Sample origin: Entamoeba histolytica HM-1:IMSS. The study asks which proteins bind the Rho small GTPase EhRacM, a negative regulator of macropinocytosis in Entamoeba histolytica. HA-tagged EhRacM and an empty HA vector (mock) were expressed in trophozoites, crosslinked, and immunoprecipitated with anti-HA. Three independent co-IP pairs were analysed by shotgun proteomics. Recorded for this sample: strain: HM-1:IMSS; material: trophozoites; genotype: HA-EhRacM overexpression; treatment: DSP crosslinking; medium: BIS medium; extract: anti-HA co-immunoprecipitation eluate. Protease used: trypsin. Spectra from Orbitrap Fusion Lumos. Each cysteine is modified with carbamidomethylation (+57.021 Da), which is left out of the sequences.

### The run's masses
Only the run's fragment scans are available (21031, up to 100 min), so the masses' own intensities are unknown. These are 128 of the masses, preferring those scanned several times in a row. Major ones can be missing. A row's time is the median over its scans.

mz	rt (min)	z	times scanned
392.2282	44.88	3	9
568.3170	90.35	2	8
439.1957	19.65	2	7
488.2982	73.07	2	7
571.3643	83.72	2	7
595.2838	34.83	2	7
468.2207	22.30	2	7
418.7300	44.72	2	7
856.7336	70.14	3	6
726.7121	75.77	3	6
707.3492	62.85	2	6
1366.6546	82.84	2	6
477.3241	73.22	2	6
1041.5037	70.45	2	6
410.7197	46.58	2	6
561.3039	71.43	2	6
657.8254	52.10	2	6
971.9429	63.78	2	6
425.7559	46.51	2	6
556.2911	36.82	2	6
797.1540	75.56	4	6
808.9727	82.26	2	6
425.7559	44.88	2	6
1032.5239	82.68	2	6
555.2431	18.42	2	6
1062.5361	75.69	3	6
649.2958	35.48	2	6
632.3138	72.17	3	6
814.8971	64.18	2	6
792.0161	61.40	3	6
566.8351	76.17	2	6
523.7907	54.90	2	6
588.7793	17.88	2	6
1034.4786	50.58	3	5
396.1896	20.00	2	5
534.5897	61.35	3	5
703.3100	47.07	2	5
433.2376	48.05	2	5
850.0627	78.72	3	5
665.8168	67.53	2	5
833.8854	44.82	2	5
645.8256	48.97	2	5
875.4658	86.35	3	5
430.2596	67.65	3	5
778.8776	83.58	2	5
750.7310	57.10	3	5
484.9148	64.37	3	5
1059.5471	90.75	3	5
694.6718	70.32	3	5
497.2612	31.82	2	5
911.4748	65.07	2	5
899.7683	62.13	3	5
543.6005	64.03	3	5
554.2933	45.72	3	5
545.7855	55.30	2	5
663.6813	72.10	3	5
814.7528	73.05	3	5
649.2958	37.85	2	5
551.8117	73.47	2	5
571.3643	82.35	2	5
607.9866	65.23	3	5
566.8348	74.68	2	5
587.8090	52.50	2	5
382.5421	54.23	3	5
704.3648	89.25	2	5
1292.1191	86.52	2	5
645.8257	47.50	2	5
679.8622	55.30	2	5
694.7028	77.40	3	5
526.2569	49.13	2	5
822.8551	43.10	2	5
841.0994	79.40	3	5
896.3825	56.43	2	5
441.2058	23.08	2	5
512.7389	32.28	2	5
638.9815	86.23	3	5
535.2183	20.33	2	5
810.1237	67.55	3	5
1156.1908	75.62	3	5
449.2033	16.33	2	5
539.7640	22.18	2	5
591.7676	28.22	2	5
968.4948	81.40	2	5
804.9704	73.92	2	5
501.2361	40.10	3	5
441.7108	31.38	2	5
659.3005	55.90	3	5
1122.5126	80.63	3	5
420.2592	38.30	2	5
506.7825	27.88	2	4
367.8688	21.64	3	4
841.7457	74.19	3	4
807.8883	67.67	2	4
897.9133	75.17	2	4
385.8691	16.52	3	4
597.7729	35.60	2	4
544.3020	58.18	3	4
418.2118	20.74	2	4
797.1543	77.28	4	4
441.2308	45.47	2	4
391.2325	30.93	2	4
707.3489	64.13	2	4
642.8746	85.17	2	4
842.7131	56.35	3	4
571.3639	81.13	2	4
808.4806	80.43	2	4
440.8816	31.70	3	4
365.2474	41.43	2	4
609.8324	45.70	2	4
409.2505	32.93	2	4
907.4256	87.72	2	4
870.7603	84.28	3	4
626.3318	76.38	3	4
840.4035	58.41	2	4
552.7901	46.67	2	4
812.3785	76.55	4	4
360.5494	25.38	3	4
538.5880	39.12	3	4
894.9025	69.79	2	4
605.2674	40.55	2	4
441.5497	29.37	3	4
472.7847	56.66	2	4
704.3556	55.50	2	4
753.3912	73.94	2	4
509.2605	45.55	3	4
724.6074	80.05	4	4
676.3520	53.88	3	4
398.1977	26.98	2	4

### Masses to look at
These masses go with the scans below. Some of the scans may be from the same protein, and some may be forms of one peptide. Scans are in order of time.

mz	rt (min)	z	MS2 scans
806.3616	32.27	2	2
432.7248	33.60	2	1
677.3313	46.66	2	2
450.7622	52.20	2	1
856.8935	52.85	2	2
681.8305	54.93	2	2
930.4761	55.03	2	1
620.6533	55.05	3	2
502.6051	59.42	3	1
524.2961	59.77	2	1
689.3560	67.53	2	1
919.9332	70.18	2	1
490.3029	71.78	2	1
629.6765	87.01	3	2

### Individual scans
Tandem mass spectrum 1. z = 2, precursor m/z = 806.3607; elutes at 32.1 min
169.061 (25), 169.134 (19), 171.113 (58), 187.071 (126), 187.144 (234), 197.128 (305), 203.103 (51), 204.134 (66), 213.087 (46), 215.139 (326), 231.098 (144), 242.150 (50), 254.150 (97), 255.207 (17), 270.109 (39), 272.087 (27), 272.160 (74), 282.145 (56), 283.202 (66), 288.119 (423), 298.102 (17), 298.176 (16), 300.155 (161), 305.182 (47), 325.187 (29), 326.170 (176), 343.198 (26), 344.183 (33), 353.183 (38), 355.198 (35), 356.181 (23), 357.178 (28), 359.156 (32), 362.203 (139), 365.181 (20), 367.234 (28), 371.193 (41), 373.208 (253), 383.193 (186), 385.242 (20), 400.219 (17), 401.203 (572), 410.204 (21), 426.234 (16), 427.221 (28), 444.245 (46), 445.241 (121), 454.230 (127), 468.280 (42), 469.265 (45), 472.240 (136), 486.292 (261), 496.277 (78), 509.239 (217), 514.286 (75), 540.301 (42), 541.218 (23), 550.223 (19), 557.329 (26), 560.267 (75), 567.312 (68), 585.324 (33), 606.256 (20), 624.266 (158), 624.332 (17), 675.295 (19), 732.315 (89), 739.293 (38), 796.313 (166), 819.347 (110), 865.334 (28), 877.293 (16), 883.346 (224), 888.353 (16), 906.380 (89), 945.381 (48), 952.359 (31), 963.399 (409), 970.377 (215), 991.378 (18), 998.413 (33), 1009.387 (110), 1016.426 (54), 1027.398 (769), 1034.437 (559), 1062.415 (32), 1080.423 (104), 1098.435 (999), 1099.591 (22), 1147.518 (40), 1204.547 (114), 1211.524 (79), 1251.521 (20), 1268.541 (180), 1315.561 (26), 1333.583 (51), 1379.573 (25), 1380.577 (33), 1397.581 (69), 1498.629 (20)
Peak annotations: y2 (204.134) | y3 (305.182) | y4 (362.203) | y5 (509.239) | y6 (624.266) | y7 (739.293) | y8 (796.313) | y9 (883.346) | y10 (970.377) | y11 (1027.398) | y12 (1098.435) | y13 (1211.524) | y14 (1268.541) | y15 (1397.581) | y16 (1498.629) | b2 (215.139) | b3 (344.183) | b4 (401.203) | b5 (514.286) | b6 (585.324) | y5-CH4SO (445.241) | y6-CH4SO (560.267) | y7-CH4SO (675.295) | y8-CH4SO (732.315) | y9-CH4SO (819.347) | y9-H2O (865.334) | y10-CH4SO (906.380) | y10-H2O (952.359) | y11-CH4SO (963.399) | y11-H2O (1009.387) | y12-CH4SO (1034.437) | y12-H2O (1080.423) | y13-CH4SO (1147.518) | y14-CH4SO (1204.547) | y14-NH3 (1251.521) | y15-CH4SO (1333.583) | y15-H2O (1379.573) | b2-H2O (197.128) | b3-H2O (326.170) | b4-H2O (383.193) | b5-H2O (496.277) | b6-H2O (567.312) | b7-H2O (624.332) | a2 (187.144) | a4 (373.208) | a5 (486.292) | a6 (557.329) | int. EG-H2O (169.061) | int. GI (171.113) | int. EG (187.071) | int. TE-CO (203.103) | int. TE-H2O (213.087) | int. TE (231.098) | int. GIA (242.150) | int. TEG-H2O (270.109) | int. EGI-H2O (282.145) | int. TEG (288.119) | int. EGI (300.155) | int. EGIA (371.193) | y15-H2O+i (1380.577)
Hits:
#1 ITEGIAGSSGDDM[Oxidation]GTGK (confident, 99%)
Source protein: Myosin heavy chain (EHI_110180, C4LU72)

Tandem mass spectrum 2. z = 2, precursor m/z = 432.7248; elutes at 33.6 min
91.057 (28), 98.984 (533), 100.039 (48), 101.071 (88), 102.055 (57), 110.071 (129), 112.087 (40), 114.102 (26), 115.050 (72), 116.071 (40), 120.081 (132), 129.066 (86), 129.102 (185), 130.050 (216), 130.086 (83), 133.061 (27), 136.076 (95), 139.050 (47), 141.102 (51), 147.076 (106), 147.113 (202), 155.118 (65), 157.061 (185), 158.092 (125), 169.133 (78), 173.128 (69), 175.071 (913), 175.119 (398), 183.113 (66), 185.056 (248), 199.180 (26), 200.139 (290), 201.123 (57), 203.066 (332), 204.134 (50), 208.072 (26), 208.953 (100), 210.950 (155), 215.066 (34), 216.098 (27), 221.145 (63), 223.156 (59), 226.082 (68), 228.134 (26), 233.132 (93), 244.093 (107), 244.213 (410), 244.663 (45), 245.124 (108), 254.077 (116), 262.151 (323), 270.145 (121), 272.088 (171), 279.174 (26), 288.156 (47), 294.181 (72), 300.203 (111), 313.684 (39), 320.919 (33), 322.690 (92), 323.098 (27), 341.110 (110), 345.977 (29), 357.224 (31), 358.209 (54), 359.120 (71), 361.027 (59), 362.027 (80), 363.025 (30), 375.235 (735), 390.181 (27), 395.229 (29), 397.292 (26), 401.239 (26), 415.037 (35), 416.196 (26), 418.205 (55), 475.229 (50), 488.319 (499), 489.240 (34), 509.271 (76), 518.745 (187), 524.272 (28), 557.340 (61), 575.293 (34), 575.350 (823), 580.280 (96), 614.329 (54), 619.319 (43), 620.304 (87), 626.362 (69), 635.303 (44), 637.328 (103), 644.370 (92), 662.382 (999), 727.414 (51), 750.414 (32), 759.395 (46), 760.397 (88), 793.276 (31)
Peak annotations: y1 (175.119) | y2 (262.151) | y3 (375.235) | y4 (488.319) | y4(2+) (244.663) | y5 (575.350) | y6 (662.382) | b2 (203.066) | y1-NH3 (158.092) | y2-NH3 (245.124) | y3-H2O (357.224) | y3-NH3 (358.209) | y5-H2O (557.340) | y5-H2O(2+) (279.174) | y6-H2O (644.370) | y6-H2O(2+) (322.690) | b2-H2O (185.056) | b3-H2O (272.088) | b4-H2O (359.120) | a2 (175.071) | int. SL-CO (173.128) | int. SL-H2O (183.113) | int. SL (201.123) | int. SSL-H2O (270.145) | int. SSL (288.156) | int. SSLI (401.239) | R-NH3 immonium (112.087)
Hits:
#1 DSSSLISR (confident, 99%)
Source protein: Myosin heavy chain (EHI_110180, C4LU72)

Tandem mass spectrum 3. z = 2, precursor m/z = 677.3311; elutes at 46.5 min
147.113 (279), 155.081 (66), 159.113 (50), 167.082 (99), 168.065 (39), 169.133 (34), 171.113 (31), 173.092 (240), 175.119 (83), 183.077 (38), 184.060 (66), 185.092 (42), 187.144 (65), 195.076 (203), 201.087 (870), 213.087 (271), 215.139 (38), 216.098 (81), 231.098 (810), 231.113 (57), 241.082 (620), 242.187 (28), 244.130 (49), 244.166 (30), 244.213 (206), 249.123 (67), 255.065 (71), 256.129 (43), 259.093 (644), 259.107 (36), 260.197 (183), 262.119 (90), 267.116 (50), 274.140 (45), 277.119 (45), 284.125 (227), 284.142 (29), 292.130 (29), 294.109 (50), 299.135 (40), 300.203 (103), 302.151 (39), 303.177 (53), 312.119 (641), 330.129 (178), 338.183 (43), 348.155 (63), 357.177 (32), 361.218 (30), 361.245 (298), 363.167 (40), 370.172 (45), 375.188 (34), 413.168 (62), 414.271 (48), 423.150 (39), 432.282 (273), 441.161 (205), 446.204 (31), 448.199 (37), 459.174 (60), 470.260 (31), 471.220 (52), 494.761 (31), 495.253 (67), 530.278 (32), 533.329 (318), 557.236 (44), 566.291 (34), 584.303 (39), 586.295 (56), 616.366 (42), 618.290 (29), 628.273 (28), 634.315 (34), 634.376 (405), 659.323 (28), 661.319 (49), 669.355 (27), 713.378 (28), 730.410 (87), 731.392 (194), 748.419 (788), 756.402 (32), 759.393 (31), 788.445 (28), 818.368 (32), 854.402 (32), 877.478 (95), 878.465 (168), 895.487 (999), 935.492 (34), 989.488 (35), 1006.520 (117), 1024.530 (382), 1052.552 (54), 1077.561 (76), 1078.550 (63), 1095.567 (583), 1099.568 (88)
Peak annotations: y1 (147.113) | y2 (260.197) | y3 (361.245) | y4 (432.282) | y5 (533.329) | y6 (634.376) | y7 (748.419) | y8 (895.487) | y9 (1024.530) | y10 (1095.567) | b2 (259.093) | b3 (330.129) | b4 (459.174) | y2-H2O (242.187) | y4-H2O (414.271) | y6-H2O (616.366) | y7-H2O (730.410) | y7-NH3 (731.392) | y8-H2O (877.478) | y8-NH3 (878.465) | y9-H2O (1006.520) | y10-H2O (1077.561) | y10-NH3 (1078.550) | b2-H2O (241.082) | b3-H2O (312.119) | b4-H2O (441.161) | a2 (231.098) | int. TA-H2O (155.081) | int. TA (173.092) | int. EA-H2O (183.077) | int. TL-CO (187.144) | int. EA (201.087) | int. TL (215.139) | int. NT (216.098) | int. EF-CO (249.123) | int. TTA-H2O (256.129) | int. EF-H2O (259.107) | int. FN (262.119) | int. TTA (274.140) | int. EF (277.119) | int. AEF (348.155) | int. FNT (363.167) | int. TTAT (375.188)
Hits:
#1 EEAEFNTTATLK (confident, 99%)
Source protein: Myosin heavy chain (EHI_110180, C4LU72)

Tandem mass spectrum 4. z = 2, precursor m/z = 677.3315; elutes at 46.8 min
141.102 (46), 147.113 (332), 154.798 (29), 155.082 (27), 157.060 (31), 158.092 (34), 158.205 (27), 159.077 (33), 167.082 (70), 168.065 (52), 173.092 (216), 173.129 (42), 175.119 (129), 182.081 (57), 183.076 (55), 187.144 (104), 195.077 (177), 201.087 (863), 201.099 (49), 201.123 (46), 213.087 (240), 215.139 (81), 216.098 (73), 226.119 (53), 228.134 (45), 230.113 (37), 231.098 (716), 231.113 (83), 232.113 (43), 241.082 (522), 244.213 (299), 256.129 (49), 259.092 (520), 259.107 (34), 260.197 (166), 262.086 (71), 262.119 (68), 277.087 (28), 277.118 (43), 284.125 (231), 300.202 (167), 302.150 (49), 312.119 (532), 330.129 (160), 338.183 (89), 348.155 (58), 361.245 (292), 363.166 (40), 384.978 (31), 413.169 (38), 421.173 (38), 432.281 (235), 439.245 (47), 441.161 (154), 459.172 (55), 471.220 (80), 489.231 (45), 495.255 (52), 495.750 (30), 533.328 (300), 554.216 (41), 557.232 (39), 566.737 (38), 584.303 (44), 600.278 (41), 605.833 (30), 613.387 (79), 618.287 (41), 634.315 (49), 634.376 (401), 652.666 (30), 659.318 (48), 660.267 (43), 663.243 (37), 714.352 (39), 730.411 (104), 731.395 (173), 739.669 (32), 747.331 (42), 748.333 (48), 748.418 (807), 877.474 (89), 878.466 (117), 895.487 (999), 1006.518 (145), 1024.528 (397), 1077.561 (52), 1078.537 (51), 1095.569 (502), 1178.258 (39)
Same precursor as scan 3 and at about the same time. Recurring here: scan 3's y3, y4, y5, y6, y7, y8, y9 and y10.
Peak annotations: y1 (147.113) | y2 (260.197) | y3 (361.245) | y4 (432.281) | y5 (533.328) | y6 (634.376) | y7 (748.418) | y8 (895.487) | y9 (1024.528) | y10 (1095.569) | b2 (259.092) | b3 (330.129) | b4 (459.172) | y7-H2O (730.411) | y7-NH3 (731.395) | y8-H2O (877.474) | y8-NH3 (878.466) | y8-H2O(2+) (439.245) | y9-H2O (1006.518) | y10-H2O (1077.561) | y10-NH3 (1078.537) | b2-H2O (241.082) | b3-H2O (312.119) | b4-H2O (441.161) | a2 (231.098) | int. TA-H2O (155.082) | int. TA (173.092) | int. EA-H2O (183.076) | int. TL-CO (187.144) | int. EA (201.087) | int. TL (215.139) | int. NT (216.098) | int. EF-H2O (259.107) | int. FN (262.119) | int. EF (277.118) | int. AEF (348.155) | int. FNT (363.166)
Hits:
#1 EEAEFNTTATLK (confident, 99%)
Source protein: Myosin heavy chain (EHI_110180, C4LU72)

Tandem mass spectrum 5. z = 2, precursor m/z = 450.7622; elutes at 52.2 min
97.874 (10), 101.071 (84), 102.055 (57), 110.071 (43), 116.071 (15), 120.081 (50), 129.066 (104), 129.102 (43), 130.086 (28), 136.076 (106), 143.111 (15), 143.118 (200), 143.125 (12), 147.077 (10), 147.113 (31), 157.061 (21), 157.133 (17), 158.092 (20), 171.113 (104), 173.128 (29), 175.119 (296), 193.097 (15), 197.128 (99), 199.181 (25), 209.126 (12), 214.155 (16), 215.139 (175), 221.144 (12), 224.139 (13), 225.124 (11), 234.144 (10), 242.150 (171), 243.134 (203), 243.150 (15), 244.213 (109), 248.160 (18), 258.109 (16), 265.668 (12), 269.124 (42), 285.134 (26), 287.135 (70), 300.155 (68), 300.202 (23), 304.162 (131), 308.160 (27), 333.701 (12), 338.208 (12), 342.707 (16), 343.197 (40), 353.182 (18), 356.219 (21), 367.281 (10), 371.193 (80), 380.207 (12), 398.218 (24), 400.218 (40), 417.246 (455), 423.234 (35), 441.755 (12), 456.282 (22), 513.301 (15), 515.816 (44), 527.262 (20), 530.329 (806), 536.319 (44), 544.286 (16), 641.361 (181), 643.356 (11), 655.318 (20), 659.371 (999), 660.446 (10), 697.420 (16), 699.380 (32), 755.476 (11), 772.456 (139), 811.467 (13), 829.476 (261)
Peak annotations: y1 (175.119) | y2 (304.162) | y3 (417.246) | y4 (530.329) | y4(2+) (265.668) | y5 (659.371) | y6 (772.456) | y7 (829.476) | b2 (129.066) | b3 (242.150) | b4 (371.193) | y1-NH3 (158.092) | y2-NH3 (287.135) | y3-NH3 (400.218) | y4-NH3 (513.301) | y5-H2O (641.361) | y7-H2O (811.467) | b3-H2O (224.139) | b4-H2O (353.182) | a2 (101.071) | a3 (214.155) | a4 (343.197) | parent-H2O(2+) (441.755) | int. GL-CO (143.118) | int. GL (171.113) | int. LE-CO (215.139) | int. LE-H2O (225.124) | int. LE (243.134) | int. GLE (300.155) | int. LEI-H2O (338.208) | int. LEI (356.219) | E immonium (102.055)
Hits:
#1 AGLEIIER (confident, 99%)
Source protein: Myosin heavy chain (EHI_110180, C4LU72)

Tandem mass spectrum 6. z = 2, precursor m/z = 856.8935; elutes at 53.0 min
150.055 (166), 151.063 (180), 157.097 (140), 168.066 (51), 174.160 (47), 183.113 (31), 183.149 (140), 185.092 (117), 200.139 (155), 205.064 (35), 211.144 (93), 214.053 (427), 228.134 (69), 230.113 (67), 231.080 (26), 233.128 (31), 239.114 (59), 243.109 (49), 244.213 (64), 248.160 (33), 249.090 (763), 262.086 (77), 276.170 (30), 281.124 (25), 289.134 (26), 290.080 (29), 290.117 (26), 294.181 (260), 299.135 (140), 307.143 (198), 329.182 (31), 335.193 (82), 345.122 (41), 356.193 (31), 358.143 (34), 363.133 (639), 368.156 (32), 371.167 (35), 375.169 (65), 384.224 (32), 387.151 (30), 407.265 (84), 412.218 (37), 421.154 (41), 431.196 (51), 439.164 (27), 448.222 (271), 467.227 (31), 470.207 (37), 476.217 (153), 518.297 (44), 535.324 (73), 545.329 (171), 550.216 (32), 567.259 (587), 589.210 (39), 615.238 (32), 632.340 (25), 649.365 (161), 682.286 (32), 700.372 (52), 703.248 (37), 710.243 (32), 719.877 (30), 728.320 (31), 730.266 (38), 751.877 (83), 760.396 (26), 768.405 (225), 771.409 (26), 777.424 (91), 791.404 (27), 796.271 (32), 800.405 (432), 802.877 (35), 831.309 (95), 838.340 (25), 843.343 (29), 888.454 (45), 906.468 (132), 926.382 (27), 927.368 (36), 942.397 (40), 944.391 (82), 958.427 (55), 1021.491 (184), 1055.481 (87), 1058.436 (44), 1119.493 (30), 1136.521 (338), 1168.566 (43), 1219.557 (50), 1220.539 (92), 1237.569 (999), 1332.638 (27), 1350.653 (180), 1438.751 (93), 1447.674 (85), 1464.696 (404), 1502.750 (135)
Peak annotations: y2 (294.181) | y3 (407.265) | y4 (535.324) | y5 (649.365) | y6 (777.424) | y7 (906.468) | y8 (1021.491) | y9 (1136.521) | y10 (1237.569) | y11 (1350.653) | y12 (1464.696) | b2 (249.090) | b3 (363.133) | b4 (476.217) | y2-H2O (276.170) | y4-NH3 (518.297) | y5-NH3 (632.340) | y6-NH3 (760.396) | y7-H2O (888.454) | y9-NH3 (1119.493) | y10-H2O (1219.557) | y10-NH3 (1220.539) | y11-H2O (1332.638) | y12-NH3 (1447.674) | b2-CH4SO (185.092) | b2-H2O (231.080) | b3-CH4SO (299.135) | b3-H2O (345.122) | b4-CH4SO (412.218) | a4 (448.222) | int. NI-CO (200.139) | int. NI (228.134) | int. QN (243.109) | int. M[Oxidation]N (262.086) | int. NIT (329.182) | int. NQI (356.193) | int. QNQ (371.167) | int. M[Oxidation]NI (375.169)
Hits:
#1 TM[Oxidation]NITDDEQNQIFK (confident, 99%)
Source protein: Myosin heavy chain (EHI_110180, C4LU72)

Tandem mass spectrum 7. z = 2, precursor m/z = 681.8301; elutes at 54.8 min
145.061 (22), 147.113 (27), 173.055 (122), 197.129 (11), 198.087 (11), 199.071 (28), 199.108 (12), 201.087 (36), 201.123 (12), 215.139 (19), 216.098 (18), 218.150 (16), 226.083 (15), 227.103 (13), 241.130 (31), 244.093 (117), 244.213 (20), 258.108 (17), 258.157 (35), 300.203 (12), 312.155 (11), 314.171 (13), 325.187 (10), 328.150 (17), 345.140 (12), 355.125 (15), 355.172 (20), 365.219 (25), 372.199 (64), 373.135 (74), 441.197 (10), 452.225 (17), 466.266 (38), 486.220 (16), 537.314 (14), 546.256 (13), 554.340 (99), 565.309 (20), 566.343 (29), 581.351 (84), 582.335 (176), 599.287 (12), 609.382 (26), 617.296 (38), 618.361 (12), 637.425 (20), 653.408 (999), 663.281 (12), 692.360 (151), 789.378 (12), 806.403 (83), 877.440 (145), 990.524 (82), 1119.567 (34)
Peak annotations: y1 (147.113) | y2 (218.150) | y3 (365.219) | y4 (466.266) | y6 (692.360) | y7 (806.403) | y8 (877.440) | y9 (990.524) | y10 (1119.567) | b2 (173.055) | b3 (244.093) | b4 (373.135) | b5 (486.220) | y2-NH3 (201.123) | y7-NH3 (789.378) | b3-H2O (226.083) | b4-H2O (355.125) | a2 (145.061) | a3 (216.098) | a4 (345.140) | int. GAE (258.108) | int. AEL (314.171) | int. PET (328.150) | int. PETFA (546.256)
Hits:
#1 DGAELANPETFAK (confident, 99%)
Source protein: Myosin heavy chain (EHI_110180, C4LU72)

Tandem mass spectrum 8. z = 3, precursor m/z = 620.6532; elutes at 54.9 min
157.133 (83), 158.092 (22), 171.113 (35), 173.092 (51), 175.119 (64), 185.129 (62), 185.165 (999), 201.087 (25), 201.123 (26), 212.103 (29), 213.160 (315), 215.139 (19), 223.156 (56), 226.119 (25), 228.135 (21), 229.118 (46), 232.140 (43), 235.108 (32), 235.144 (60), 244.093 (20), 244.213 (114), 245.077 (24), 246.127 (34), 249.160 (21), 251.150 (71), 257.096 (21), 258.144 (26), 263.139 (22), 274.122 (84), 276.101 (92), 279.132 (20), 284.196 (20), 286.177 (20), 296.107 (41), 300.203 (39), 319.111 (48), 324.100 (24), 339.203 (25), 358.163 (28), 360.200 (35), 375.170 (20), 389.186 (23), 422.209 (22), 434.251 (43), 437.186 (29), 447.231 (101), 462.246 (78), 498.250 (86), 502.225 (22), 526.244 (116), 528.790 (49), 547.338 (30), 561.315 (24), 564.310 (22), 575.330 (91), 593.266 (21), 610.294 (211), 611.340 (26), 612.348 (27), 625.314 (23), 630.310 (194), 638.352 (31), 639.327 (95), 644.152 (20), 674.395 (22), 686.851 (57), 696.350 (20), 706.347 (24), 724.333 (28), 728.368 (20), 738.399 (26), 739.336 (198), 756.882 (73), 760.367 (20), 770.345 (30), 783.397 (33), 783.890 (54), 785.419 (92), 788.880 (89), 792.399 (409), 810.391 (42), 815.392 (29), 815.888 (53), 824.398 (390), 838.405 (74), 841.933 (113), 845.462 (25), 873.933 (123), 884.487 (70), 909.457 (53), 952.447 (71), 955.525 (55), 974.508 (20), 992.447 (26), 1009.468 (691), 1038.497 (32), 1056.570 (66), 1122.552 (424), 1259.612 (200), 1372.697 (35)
Peak annotations: y1 (175.119) | y2 (232.140) | y3 (360.200) | y4 (447.231) | y5 (610.294) | y6 (739.336) | y7 (838.405) | y8 (952.447) | y9 (1009.468) | y10 (1122.552) | y11 (1259.612) | y11(2+) (630.310) | y12 (1372.697) | y12(2+) (686.851) | y13(2+) (760.367) | y14(2+) (788.880) | y15(2+) (824.398) | y16(2+) (873.933) | b2 (213.160) | b3 (284.196) | b7 (738.399) | b11(2+) (561.315) | y1-NH3 (158.092) | y5-NH3 (593.266) | y9-NH3 (992.447) | y13-CH4SO(2+) (728.368) | y14-CH4SO(2+) (756.882) | y15-CH4SO(2+) (792.399) | y15-H2O(2+) (815.392) | y15-NH3(2+) (815.888) | y16-CH4SO(2+) (841.933) | b7-CH4SO (674.395) | a2 (185.165) | int. VA (171.113) | int. VE-CO (201.123) | int. LH-CO (223.156) | int. VAG (228.135) | int. VE (229.118) | int. LH (251.150) | int. AGM[Oxidation] (276.101) | int. VAGM[Oxidation] (375.170) | int. AGM[Oxidation]L (389.186)
Hits:
#1 IVAGM[Oxidation]LHLGNVEYSQGR (confident, 99%)
Source protein: Myosin heavy chain (EHI_110180, C4LU72)

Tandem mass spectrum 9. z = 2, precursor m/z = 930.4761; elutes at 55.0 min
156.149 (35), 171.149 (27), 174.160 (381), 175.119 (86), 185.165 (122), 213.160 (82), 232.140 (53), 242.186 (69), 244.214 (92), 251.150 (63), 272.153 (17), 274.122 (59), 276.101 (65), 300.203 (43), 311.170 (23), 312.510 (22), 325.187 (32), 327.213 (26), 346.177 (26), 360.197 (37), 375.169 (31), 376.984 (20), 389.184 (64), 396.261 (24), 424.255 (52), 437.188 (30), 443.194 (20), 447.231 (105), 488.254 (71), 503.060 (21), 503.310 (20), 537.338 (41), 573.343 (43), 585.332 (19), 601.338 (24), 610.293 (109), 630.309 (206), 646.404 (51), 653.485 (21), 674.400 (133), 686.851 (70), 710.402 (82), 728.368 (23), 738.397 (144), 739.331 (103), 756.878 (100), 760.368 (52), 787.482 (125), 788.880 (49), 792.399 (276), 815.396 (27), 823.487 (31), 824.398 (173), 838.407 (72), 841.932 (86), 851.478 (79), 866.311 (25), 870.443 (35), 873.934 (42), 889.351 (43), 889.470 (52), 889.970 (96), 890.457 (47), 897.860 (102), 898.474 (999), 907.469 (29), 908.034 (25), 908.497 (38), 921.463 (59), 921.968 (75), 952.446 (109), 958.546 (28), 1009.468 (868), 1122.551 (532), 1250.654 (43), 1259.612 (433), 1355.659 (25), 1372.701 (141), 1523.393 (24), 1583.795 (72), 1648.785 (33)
The same neutral mass as scan 8, at another charge and at about the same time. Shared peaks include scan 8's y11, y11(2+), y12, y12(2+), y13(2+), y14(2+), y15(2+) and y16(2+).
Peak annotations: y1 (175.119) | y2 (232.140) | y3 (360.197) | y4 (447.231) | y5 (610.293) | y6 (739.331) | y7 (838.407) | y8 (952.446) | y9 (1009.468) | y10 (1122.551) | y11 (1259.612) | y11(2+) (630.309) | y12 (1372.701) | y12(2+) (686.851) | y13(2+) (760.368) | y14(2+) (788.880) | y15(2+) (824.398) | y16(2+) (873.934) | b2 (213.160) | b5 (488.254) | b6 (601.338) | b7 (738.397) | b8 (851.478) | b9 (908.497) | b12 (1250.654) | y12-NH3 (1355.659) | y13-CH4SO(2+) (728.368) | y14-CH4SO(2+) (756.878) | y15-CH4SO (1583.795) | y15-CH4SO(2+) (792.399) | y15-H2O(2+) (815.396) | y16-CH4SO(2+) (841.932) | b5-CH4SO (424.255) | b6-CH4SO (537.338) | b7-CH4SO (674.400) | b8-CH4SO (787.482) | b10-CH4SO (958.546) | a2 (185.165) | a6 (573.343) | a7 (710.402) | a8 (823.487) | parent-CH4SO(2+) (898.474) | parent-H2O(2+) (921.463) | parent-NH3(2+) (921.968) | int. LH (251.150) | int. AGM[Oxidation] (276.101) | int. VAGM[Oxidation] (375.169) | int. AGM[Oxidation]L (389.184)
Hits:
#1 IVAGM[Oxidation]LHLGNVEYSQGR (confident, 99%)
Source protein: Myosin heavy chain (EHI_110180, C4LU72)

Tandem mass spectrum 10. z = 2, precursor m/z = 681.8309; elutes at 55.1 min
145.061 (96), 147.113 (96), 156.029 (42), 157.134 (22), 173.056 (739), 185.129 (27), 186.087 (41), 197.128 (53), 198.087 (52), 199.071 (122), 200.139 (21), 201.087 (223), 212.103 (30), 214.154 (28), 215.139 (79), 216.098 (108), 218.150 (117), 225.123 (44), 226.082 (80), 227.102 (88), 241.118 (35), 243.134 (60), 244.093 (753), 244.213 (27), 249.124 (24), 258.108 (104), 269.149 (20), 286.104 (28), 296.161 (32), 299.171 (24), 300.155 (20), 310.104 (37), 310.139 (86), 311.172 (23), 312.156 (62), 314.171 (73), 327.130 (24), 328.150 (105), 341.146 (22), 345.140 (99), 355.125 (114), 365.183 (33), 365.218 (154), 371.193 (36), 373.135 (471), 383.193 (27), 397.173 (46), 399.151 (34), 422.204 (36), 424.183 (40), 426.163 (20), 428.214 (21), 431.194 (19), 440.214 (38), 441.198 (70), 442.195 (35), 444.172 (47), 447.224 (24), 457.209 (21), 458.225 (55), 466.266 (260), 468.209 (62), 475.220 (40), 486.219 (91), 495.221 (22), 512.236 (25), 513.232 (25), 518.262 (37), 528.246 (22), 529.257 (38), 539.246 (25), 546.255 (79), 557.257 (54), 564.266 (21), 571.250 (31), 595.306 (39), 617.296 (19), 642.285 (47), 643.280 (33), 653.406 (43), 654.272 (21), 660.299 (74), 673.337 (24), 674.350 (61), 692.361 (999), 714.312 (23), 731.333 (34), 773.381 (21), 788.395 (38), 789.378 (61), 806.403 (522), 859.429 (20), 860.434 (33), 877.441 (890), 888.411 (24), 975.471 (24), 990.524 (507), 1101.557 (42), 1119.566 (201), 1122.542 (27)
Same precursor as scan 7 and at about the same time. Shared peaks include that scan's y2, y3, y4, y6, y7, y8, y9 and y10.
Peak annotations: y1 (147.113) | y2 (218.150) | y3 (365.218) | y4 (466.266) | y5 (595.306) | y6 (692.361) | y7 (806.403) | y8 (877.441) | y9 (990.524) | y10 (1119.566) | b2 (173.056) | b3 (244.093) | b4 (373.135) | b5 (486.219) | b6 (557.257) | y2-H2O (200.139) | y6-H2O (674.350) | y7-H2O (788.395) | y7-NH3 (789.378) | y8-H2O (859.429) | y10-H2O (1101.557) | b3-H2O (226.082) | b4-H2O (355.125) | b5-H2O (468.209) | b6-H2O (539.246) | b7-NH3 (654.272) | a2 (145.061) | a3 (216.098) | a4 (345.140) | a5 (458.225) | int. LA-CO (157.134) | int. LA (185.129) | int. AN (186.087) | int. AE (201.087) | int. NP (212.103) | int. EL-CO (215.139) | int. EL-H2O (225.123) | int. PE (227.102) | int. EL (243.134) | int. TF (249.124) | int. GAE (258.108) | int. AEL-H2O (296.161) | int. LAN (299.171) | int. PET-H2O (310.139) | int. AEL (314.171) | int. PET (328.150) | int. NPE (341.146) | int. GAEL (371.193) | int. ELAN (428.214) | int. NPET (442.195) | int. PETF (475.220) | int. PETFA (546.255)
Hits:
#1 DGAELANPETFAK (confident, 99%)
Source protein: Myosin heavy chain (EHI_110180, C4LU72)

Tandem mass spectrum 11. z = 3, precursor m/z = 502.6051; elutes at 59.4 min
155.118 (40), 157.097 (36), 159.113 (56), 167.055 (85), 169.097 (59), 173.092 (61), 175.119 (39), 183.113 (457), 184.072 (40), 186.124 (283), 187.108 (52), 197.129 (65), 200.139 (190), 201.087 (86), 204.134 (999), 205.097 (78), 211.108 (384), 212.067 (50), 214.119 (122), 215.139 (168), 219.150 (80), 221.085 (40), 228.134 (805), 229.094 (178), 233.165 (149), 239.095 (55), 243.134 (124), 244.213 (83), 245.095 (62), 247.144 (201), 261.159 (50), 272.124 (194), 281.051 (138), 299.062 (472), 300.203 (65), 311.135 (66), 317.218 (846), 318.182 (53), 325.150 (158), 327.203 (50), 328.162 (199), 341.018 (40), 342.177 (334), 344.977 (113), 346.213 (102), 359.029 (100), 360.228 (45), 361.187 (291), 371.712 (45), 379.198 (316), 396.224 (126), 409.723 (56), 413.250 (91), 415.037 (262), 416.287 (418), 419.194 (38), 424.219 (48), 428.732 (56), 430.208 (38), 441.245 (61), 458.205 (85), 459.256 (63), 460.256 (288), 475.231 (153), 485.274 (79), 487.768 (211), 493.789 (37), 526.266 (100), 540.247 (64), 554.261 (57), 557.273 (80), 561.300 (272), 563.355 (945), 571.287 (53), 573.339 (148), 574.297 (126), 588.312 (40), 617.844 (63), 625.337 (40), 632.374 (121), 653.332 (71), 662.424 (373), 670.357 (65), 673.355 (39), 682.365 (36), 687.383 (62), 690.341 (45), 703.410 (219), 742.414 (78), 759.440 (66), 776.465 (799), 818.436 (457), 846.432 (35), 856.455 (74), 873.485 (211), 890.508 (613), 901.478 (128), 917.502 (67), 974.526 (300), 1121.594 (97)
Peak annotations: y5 (632.374) | y6 (703.410) | y7 (818.436) | y7(2+) (409.723) | y8 (917.502) | y8(2+) (459.256) | y9 (974.526) | y9(2+) (487.768) | y10 (1121.594) | y10(2+) (561.300) | y11(2+) (617.844) | y12(2+) (682.365) | b3 (272.124) | y3-NH3(2+) (200.139) | y12-H2O(2+) (673.355) | b6-H2O (571.287) | b7-H2O (670.357)
Hits:
#1 AAELFGVDAESLRK (fairly confident, 90%)
Source protein: Myosin heavy chain (EHI_110180, C4LU72)
Apparently also in the isolation window: LNNVFVIGK, charge 2, m/z 502.30; its peaks: y2 (204.134) | b2 (228.134) | y3 (317.218) | b3 (342.177) | y4 (416.287) | b4 (441.245) | y5 (563.355) | b5 (588.312) | y6 (662.424) | b6 (687.383) | y7 (776.465) | y8 (890.508)

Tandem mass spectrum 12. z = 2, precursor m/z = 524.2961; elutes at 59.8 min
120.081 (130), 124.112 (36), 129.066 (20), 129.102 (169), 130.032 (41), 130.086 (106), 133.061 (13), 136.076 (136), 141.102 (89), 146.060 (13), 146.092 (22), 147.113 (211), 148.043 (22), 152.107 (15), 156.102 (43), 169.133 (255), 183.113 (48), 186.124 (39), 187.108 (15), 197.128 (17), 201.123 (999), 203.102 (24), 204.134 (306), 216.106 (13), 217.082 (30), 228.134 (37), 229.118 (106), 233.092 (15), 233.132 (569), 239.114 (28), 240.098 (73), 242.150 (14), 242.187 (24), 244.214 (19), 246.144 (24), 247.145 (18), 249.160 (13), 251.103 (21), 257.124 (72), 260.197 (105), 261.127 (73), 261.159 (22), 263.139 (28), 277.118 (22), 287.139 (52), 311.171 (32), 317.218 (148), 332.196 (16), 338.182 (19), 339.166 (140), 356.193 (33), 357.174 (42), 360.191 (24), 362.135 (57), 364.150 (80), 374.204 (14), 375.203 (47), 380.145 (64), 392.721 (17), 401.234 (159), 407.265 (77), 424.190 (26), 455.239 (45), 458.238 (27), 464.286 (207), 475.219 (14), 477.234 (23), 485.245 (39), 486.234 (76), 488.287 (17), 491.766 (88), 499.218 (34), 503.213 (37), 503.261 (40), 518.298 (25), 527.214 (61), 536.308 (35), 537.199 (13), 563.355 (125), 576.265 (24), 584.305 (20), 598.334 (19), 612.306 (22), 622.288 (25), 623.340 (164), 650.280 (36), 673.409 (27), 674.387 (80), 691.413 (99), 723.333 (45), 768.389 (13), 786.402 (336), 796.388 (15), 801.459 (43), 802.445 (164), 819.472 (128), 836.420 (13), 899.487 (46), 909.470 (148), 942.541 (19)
Peak annotations: y1 (147.113) | y2 (204.134) | y3 (317.218) | y4 (464.286) | y5 (563.355) | y6 (691.413) | y7 (819.472) | b2 (229.118) | b3 (357.174) | b5 (584.305) | y1-H2O (129.102) | y1-NH3 (130.086) | y2-H2O (186.124) | y2-NH3 (187.108) | y6-NH3 (674.387) | y7-NH3 (802.445) | b3-H2O (339.166) | a2 (201.123) | int. QV (228.134) | int. IQ (242.150) | int. VF (247.145) | int. QQ (257.124) | int. FI (261.159) | int. QQV (356.193) | int. QVF (375.203) | int. QVFI (488.287) | int. QQVF (503.261) | F immonium (120.081)
Hits:
#1 DIQQVFIGK (confident, 99%)
Source protein: Myosin heavy chain (EHI_110180, C4LU72)
Apparently also in the isolation window: M[Oxidation]IYSEFLK, charge 2, m/z 523.77; its peaks: y2 (260.197) | b2 (261.127) | y3 (407.265) | b3 (424.190) | y4 (536.308) | y5 (623.340) | y6 (786.402) | y7 (899.487)

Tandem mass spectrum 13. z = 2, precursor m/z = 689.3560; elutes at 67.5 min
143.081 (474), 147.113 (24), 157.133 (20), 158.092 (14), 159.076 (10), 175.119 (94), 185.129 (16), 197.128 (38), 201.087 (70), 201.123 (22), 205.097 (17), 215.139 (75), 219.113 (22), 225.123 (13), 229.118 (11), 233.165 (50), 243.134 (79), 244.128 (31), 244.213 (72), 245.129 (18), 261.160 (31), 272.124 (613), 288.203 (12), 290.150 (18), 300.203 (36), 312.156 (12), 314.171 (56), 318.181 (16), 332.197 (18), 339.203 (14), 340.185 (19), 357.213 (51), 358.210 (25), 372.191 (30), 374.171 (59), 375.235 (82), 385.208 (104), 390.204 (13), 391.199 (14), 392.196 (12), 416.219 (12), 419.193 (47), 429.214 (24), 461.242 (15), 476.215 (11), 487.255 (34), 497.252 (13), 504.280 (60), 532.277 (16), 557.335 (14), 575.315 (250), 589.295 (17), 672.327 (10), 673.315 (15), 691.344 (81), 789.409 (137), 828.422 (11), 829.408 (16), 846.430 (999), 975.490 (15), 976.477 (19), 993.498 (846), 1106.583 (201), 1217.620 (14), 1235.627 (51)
Relative to scan 11, this peptide measures about 128.10 Da lighter. Shared peaks include that scan's b3. Shifted by that mass: that scan's y5 to 504.280 (y4 here), y6 to 575.315 (y5 here), y8 to 789.409 (y7 here), y9 to 846.430 (y8 here), y10 to 993.498 (y9 here).
Peak annotations: y1 (175.119) | y2 (288.203) | y3 (375.235) | y4 (504.280) | y5 (575.315) | y7 (789.409) | y8 (846.430) | y9 (993.498) | y9(2+) (497.252) | y10 (1106.583) | y11 (1235.627) | b2 (143.081) | b3 (272.124) | b4 (385.208) | b5 (532.277) | b6 (589.295) | y1-NH3 (158.092) | y3-NH3 (358.210) | y4-NH3 (487.255) | y6-H2O (672.327) | y6-NH3 (673.315) | y8-H2O (828.422) | y8-NH3 (829.408) | y9-H2O (975.490) | y9-NH3 (976.477) | y11-H2O (1217.620) | a3 (244.128) | a4 (357.213) | int. AE (201.087) | int. SL (201.123) | int. FG (205.097) | int. EL-CO (215.139) | int. EL-H2O (225.123) | int. LF-CO (233.165) | int. EL (243.134) | int. LF (261.160) | int. AEL (314.171) | int. LFG (318.181) | int. ELF-H2O (372.191) | int. ELF (390.204) | int. FGVD (419.193) | int. AELF (461.242)
Hits:
#1 AAELFGVDAESLR (confident, 99%)
Source protein: Myosin heavy chain (EHI_110180, C4LU72)

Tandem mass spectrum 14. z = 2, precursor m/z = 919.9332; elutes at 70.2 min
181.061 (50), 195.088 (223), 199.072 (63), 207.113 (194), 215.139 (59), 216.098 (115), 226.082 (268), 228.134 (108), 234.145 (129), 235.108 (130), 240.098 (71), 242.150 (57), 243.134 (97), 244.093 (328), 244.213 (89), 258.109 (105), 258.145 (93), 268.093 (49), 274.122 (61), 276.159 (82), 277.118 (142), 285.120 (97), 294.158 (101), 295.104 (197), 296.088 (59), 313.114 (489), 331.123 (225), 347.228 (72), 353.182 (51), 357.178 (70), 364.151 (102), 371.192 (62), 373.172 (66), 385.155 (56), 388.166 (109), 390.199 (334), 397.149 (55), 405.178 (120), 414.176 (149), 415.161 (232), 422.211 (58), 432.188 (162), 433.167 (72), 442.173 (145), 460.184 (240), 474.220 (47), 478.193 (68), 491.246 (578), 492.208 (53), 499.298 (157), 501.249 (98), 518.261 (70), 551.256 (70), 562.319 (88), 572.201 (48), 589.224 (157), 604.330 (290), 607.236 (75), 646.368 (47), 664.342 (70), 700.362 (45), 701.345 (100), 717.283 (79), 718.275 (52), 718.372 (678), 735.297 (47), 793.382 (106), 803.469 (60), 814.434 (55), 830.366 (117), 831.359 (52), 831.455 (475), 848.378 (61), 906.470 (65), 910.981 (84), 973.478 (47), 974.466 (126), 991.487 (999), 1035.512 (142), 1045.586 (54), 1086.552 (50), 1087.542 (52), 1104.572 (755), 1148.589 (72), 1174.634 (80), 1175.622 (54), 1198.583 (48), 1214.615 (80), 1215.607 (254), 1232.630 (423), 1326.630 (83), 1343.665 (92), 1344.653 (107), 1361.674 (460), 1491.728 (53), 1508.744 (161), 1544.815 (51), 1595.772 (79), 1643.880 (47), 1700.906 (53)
Peak annotations: y2 (276.159) | y3 (390.199) | y4 (491.246) | y5 (604.330) | y6 (718.372) | y7 (831.455) | y8 (991.487) | y9 (1104.572) | y10 (1232.630) | y11 (1361.674) | y12 (1508.744) | y13 (1595.772) | b2 (244.093) | b3 (331.123) | b4 (478.193) | b5 (607.236) | b6 (735.297) | b7 (848.378) | y2-H2O (258.145) | y3-NH3 (373.172) | y4-NH3 (474.220) | y6-H2O (700.362) | y6-NH3 (701.345) | y7-NH3 (814.434) | y8-H2O (973.478) | y8-NH3 (974.466) | y9-H2O (1086.552) | y9-NH3 (1087.542) | y10-H2O (1214.615) | y10-NH3 (1215.607) | y11-H2O (1343.665) | y11-NH3 (1344.653) | b2-H2O (226.082) | b3-H2O (313.114) | b4-H2O (460.184) | b5-H2O (589.224) | b6-H2O (717.283) | b7-H2O (830.366) | b7-NH3 (831.359) | a2 (216.098) | int. SF-CO (207.113) | int. LT (215.139) | int. IN (228.134) | int. SF (235.108) | int. EQ-H2O (240.098) | int. QL (242.150) | int. EQ (258.109) | int. LC (274.122) | int. FE (277.118) | int. EQL-H2O (353.182) | int. SFE (364.151) | int. EQL (371.192) | int. CIN (388.166) | int. FEQ (405.178) | int. SFEQ (492.208) | int. LCIN (501.249) | int. FEQL (518.261)
Hits:
#1 ENSFEQLCINLTNEK (confident, 99%)
Source protein: Myosin heavy chain (EHI_110180, C4LU72)

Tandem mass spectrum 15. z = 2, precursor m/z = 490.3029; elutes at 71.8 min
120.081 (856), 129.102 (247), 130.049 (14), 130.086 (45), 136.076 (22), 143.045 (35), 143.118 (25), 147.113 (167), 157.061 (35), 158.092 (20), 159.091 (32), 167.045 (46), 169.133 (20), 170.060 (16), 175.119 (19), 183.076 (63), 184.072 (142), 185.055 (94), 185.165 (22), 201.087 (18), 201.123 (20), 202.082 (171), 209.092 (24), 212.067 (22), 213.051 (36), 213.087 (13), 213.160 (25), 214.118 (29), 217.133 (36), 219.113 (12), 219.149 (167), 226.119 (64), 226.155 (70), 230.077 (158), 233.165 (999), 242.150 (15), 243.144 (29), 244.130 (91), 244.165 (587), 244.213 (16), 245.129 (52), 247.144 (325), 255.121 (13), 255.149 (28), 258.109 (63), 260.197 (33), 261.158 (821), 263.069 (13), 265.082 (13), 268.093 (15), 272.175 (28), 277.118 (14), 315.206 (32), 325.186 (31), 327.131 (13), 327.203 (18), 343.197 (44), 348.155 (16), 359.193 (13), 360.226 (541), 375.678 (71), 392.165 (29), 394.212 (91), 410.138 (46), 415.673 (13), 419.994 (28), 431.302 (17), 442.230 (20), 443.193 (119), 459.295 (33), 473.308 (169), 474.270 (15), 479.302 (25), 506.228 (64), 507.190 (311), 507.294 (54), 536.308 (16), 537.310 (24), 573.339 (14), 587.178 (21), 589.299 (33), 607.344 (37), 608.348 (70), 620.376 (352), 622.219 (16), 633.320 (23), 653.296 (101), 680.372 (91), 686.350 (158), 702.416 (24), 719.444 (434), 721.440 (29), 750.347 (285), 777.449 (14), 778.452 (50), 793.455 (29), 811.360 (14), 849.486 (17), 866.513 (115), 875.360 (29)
Peak annotations: y1 (147.113) | y4 (473.308) | y7 (866.513) | b2 (261.158) | b3 (360.226) | b4 (507.294) | b5 (620.376) | b6 (719.444) | y1-H2O (129.102) | y1-NH3 (130.086) | y2-NH3 (244.130) | y3-NH3 (343.197) | y6-NH3 (702.416) | y7-NH3 (849.486) | b2-H2O (243.144) | a2 (233.165) | a4 (479.302) | int. IV-CO (185.165) | int. IV (213.160) | int. VN (214.118) | int. FV-CO (219.149) | int. FV (247.144) | int. IVN (327.203) | int. FVF (394.212) | int. VFIV (459.295) | int. FIVN (474.270) | F immonium (120.081)
Hits:
#1 LFVFIVNK (confident, 99%)
Source protein: Myosin heavy chain (EHI_110180, C4LU72)

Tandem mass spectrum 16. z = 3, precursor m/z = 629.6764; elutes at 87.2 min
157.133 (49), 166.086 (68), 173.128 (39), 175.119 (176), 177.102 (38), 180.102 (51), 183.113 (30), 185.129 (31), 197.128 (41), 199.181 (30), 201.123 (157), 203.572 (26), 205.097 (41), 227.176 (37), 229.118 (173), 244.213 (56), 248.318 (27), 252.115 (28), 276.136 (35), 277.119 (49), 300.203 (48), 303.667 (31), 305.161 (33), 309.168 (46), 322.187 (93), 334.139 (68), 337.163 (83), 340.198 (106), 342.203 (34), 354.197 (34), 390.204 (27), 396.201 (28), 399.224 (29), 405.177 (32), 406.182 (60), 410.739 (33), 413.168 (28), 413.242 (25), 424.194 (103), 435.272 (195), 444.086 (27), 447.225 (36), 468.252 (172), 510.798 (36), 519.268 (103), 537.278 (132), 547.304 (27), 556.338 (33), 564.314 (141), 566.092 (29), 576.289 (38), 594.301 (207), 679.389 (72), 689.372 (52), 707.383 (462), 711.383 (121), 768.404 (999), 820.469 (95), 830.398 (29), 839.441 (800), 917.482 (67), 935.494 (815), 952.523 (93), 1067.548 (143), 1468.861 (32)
Peak annotations: y1 (175.119) | y2 (322.187) | y3 (435.272) | y4 (564.314) | y5 (711.383) | y6 (768.404) | y7 (839.441) | y8 (952.523) | y9 (1067.548) | b4 (337.163) | b5 (424.194) | b6 (537.278) | b7 (594.301) | b8 (707.383) | b8(2+) (354.197) | b9 (820.469) | b9(2+) (410.739) | b10 (935.494) | b10(2+) (468.252) | y2-NH3 (305.161) | b5-H2O (406.182) | b6-H2O (519.268) | b7-H2O (576.289) | b8-H2O (689.372) | b10-H2O (917.482) | a4 (309.168) | a5 (396.201) | a8 (679.389) | int. IA-CO (157.133) | int. SI-CO (173.128) | int. GF-CO (177.102) | int. SI-H2O (183.113) | int. IA (185.129) | int. IL-CO (199.181) | int. SI (201.123) | int. GF (205.097) | int. IL (227.176) | int. LD (229.118) | int. AGF (276.136) | int. FE (277.119) | int. GFE (334.139) | int. ILD (342.203) | int. FEI (390.204) | int. GILD (399.224) | int. AGFE (405.177) | int. LDIA (413.242) | int. GFEI (447.225)
Hits:
#1 AGAHSIGILDIAGFEIFR (confident, 99%)
Source protein: Myosin heavy chain (EHI_110180, C4LU72)

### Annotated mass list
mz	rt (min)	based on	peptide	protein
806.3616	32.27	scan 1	ITEGIAGSSGDDM[Oxidation]GTGK	Myosin heavy chain (C4LU72)
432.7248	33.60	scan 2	DSSSLISR	Myosin heavy chain (C4LU72)
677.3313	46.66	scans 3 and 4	EEAEFNTTATLK	Myosin heavy chain (C4LU72)
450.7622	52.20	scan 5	AGLEIIER	Myosin heavy chain (C4LU72)
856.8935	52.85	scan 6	TM[Oxidation]NITDDEQNQIFK	Myosin heavy chain (C4LU72)
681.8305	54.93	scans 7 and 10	DGAELANPETFAK	Myosin heavy chain (C4LU72)
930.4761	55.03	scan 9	IVAGM[Oxidation]LHLGNVEYSQGR	Myosin heavy chain (C4LU72)
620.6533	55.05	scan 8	IVAGM[Oxidation]LHLGNVEYSQGR	Myosin heavy chain (C4LU72)
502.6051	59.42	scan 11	AAELFGVDAESLRK	Myosin heavy chain (C4LU72)
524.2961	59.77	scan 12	DIQQVFIGK	Myosin heavy chain (C4LU72)
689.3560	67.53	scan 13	AAELFGVDAESLR	Myosin heavy chain (C4LU72)
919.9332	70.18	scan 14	ENSFEQLCINLTNEK	Myosin heavy chain (C4LU72)
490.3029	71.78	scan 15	LFVFIVNK	Myosin heavy chain (C4LU72)
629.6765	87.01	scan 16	AGAHSIGILDIAGFEIFR	Myosin heavy chain (C4LU72)

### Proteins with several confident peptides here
- Scans 1, 2, 3, 4, 5, 6, 7, 8, 9, 10, 11, 12, 13, 14, 15 and 16: 13 peptides of Myosin heavy chain (EHI_110180, C4LU72). These scans cover residues 355-412, 421-428, 433-444, 450-457, 465-497, 618-634 and 638-654 of its 2151 residues.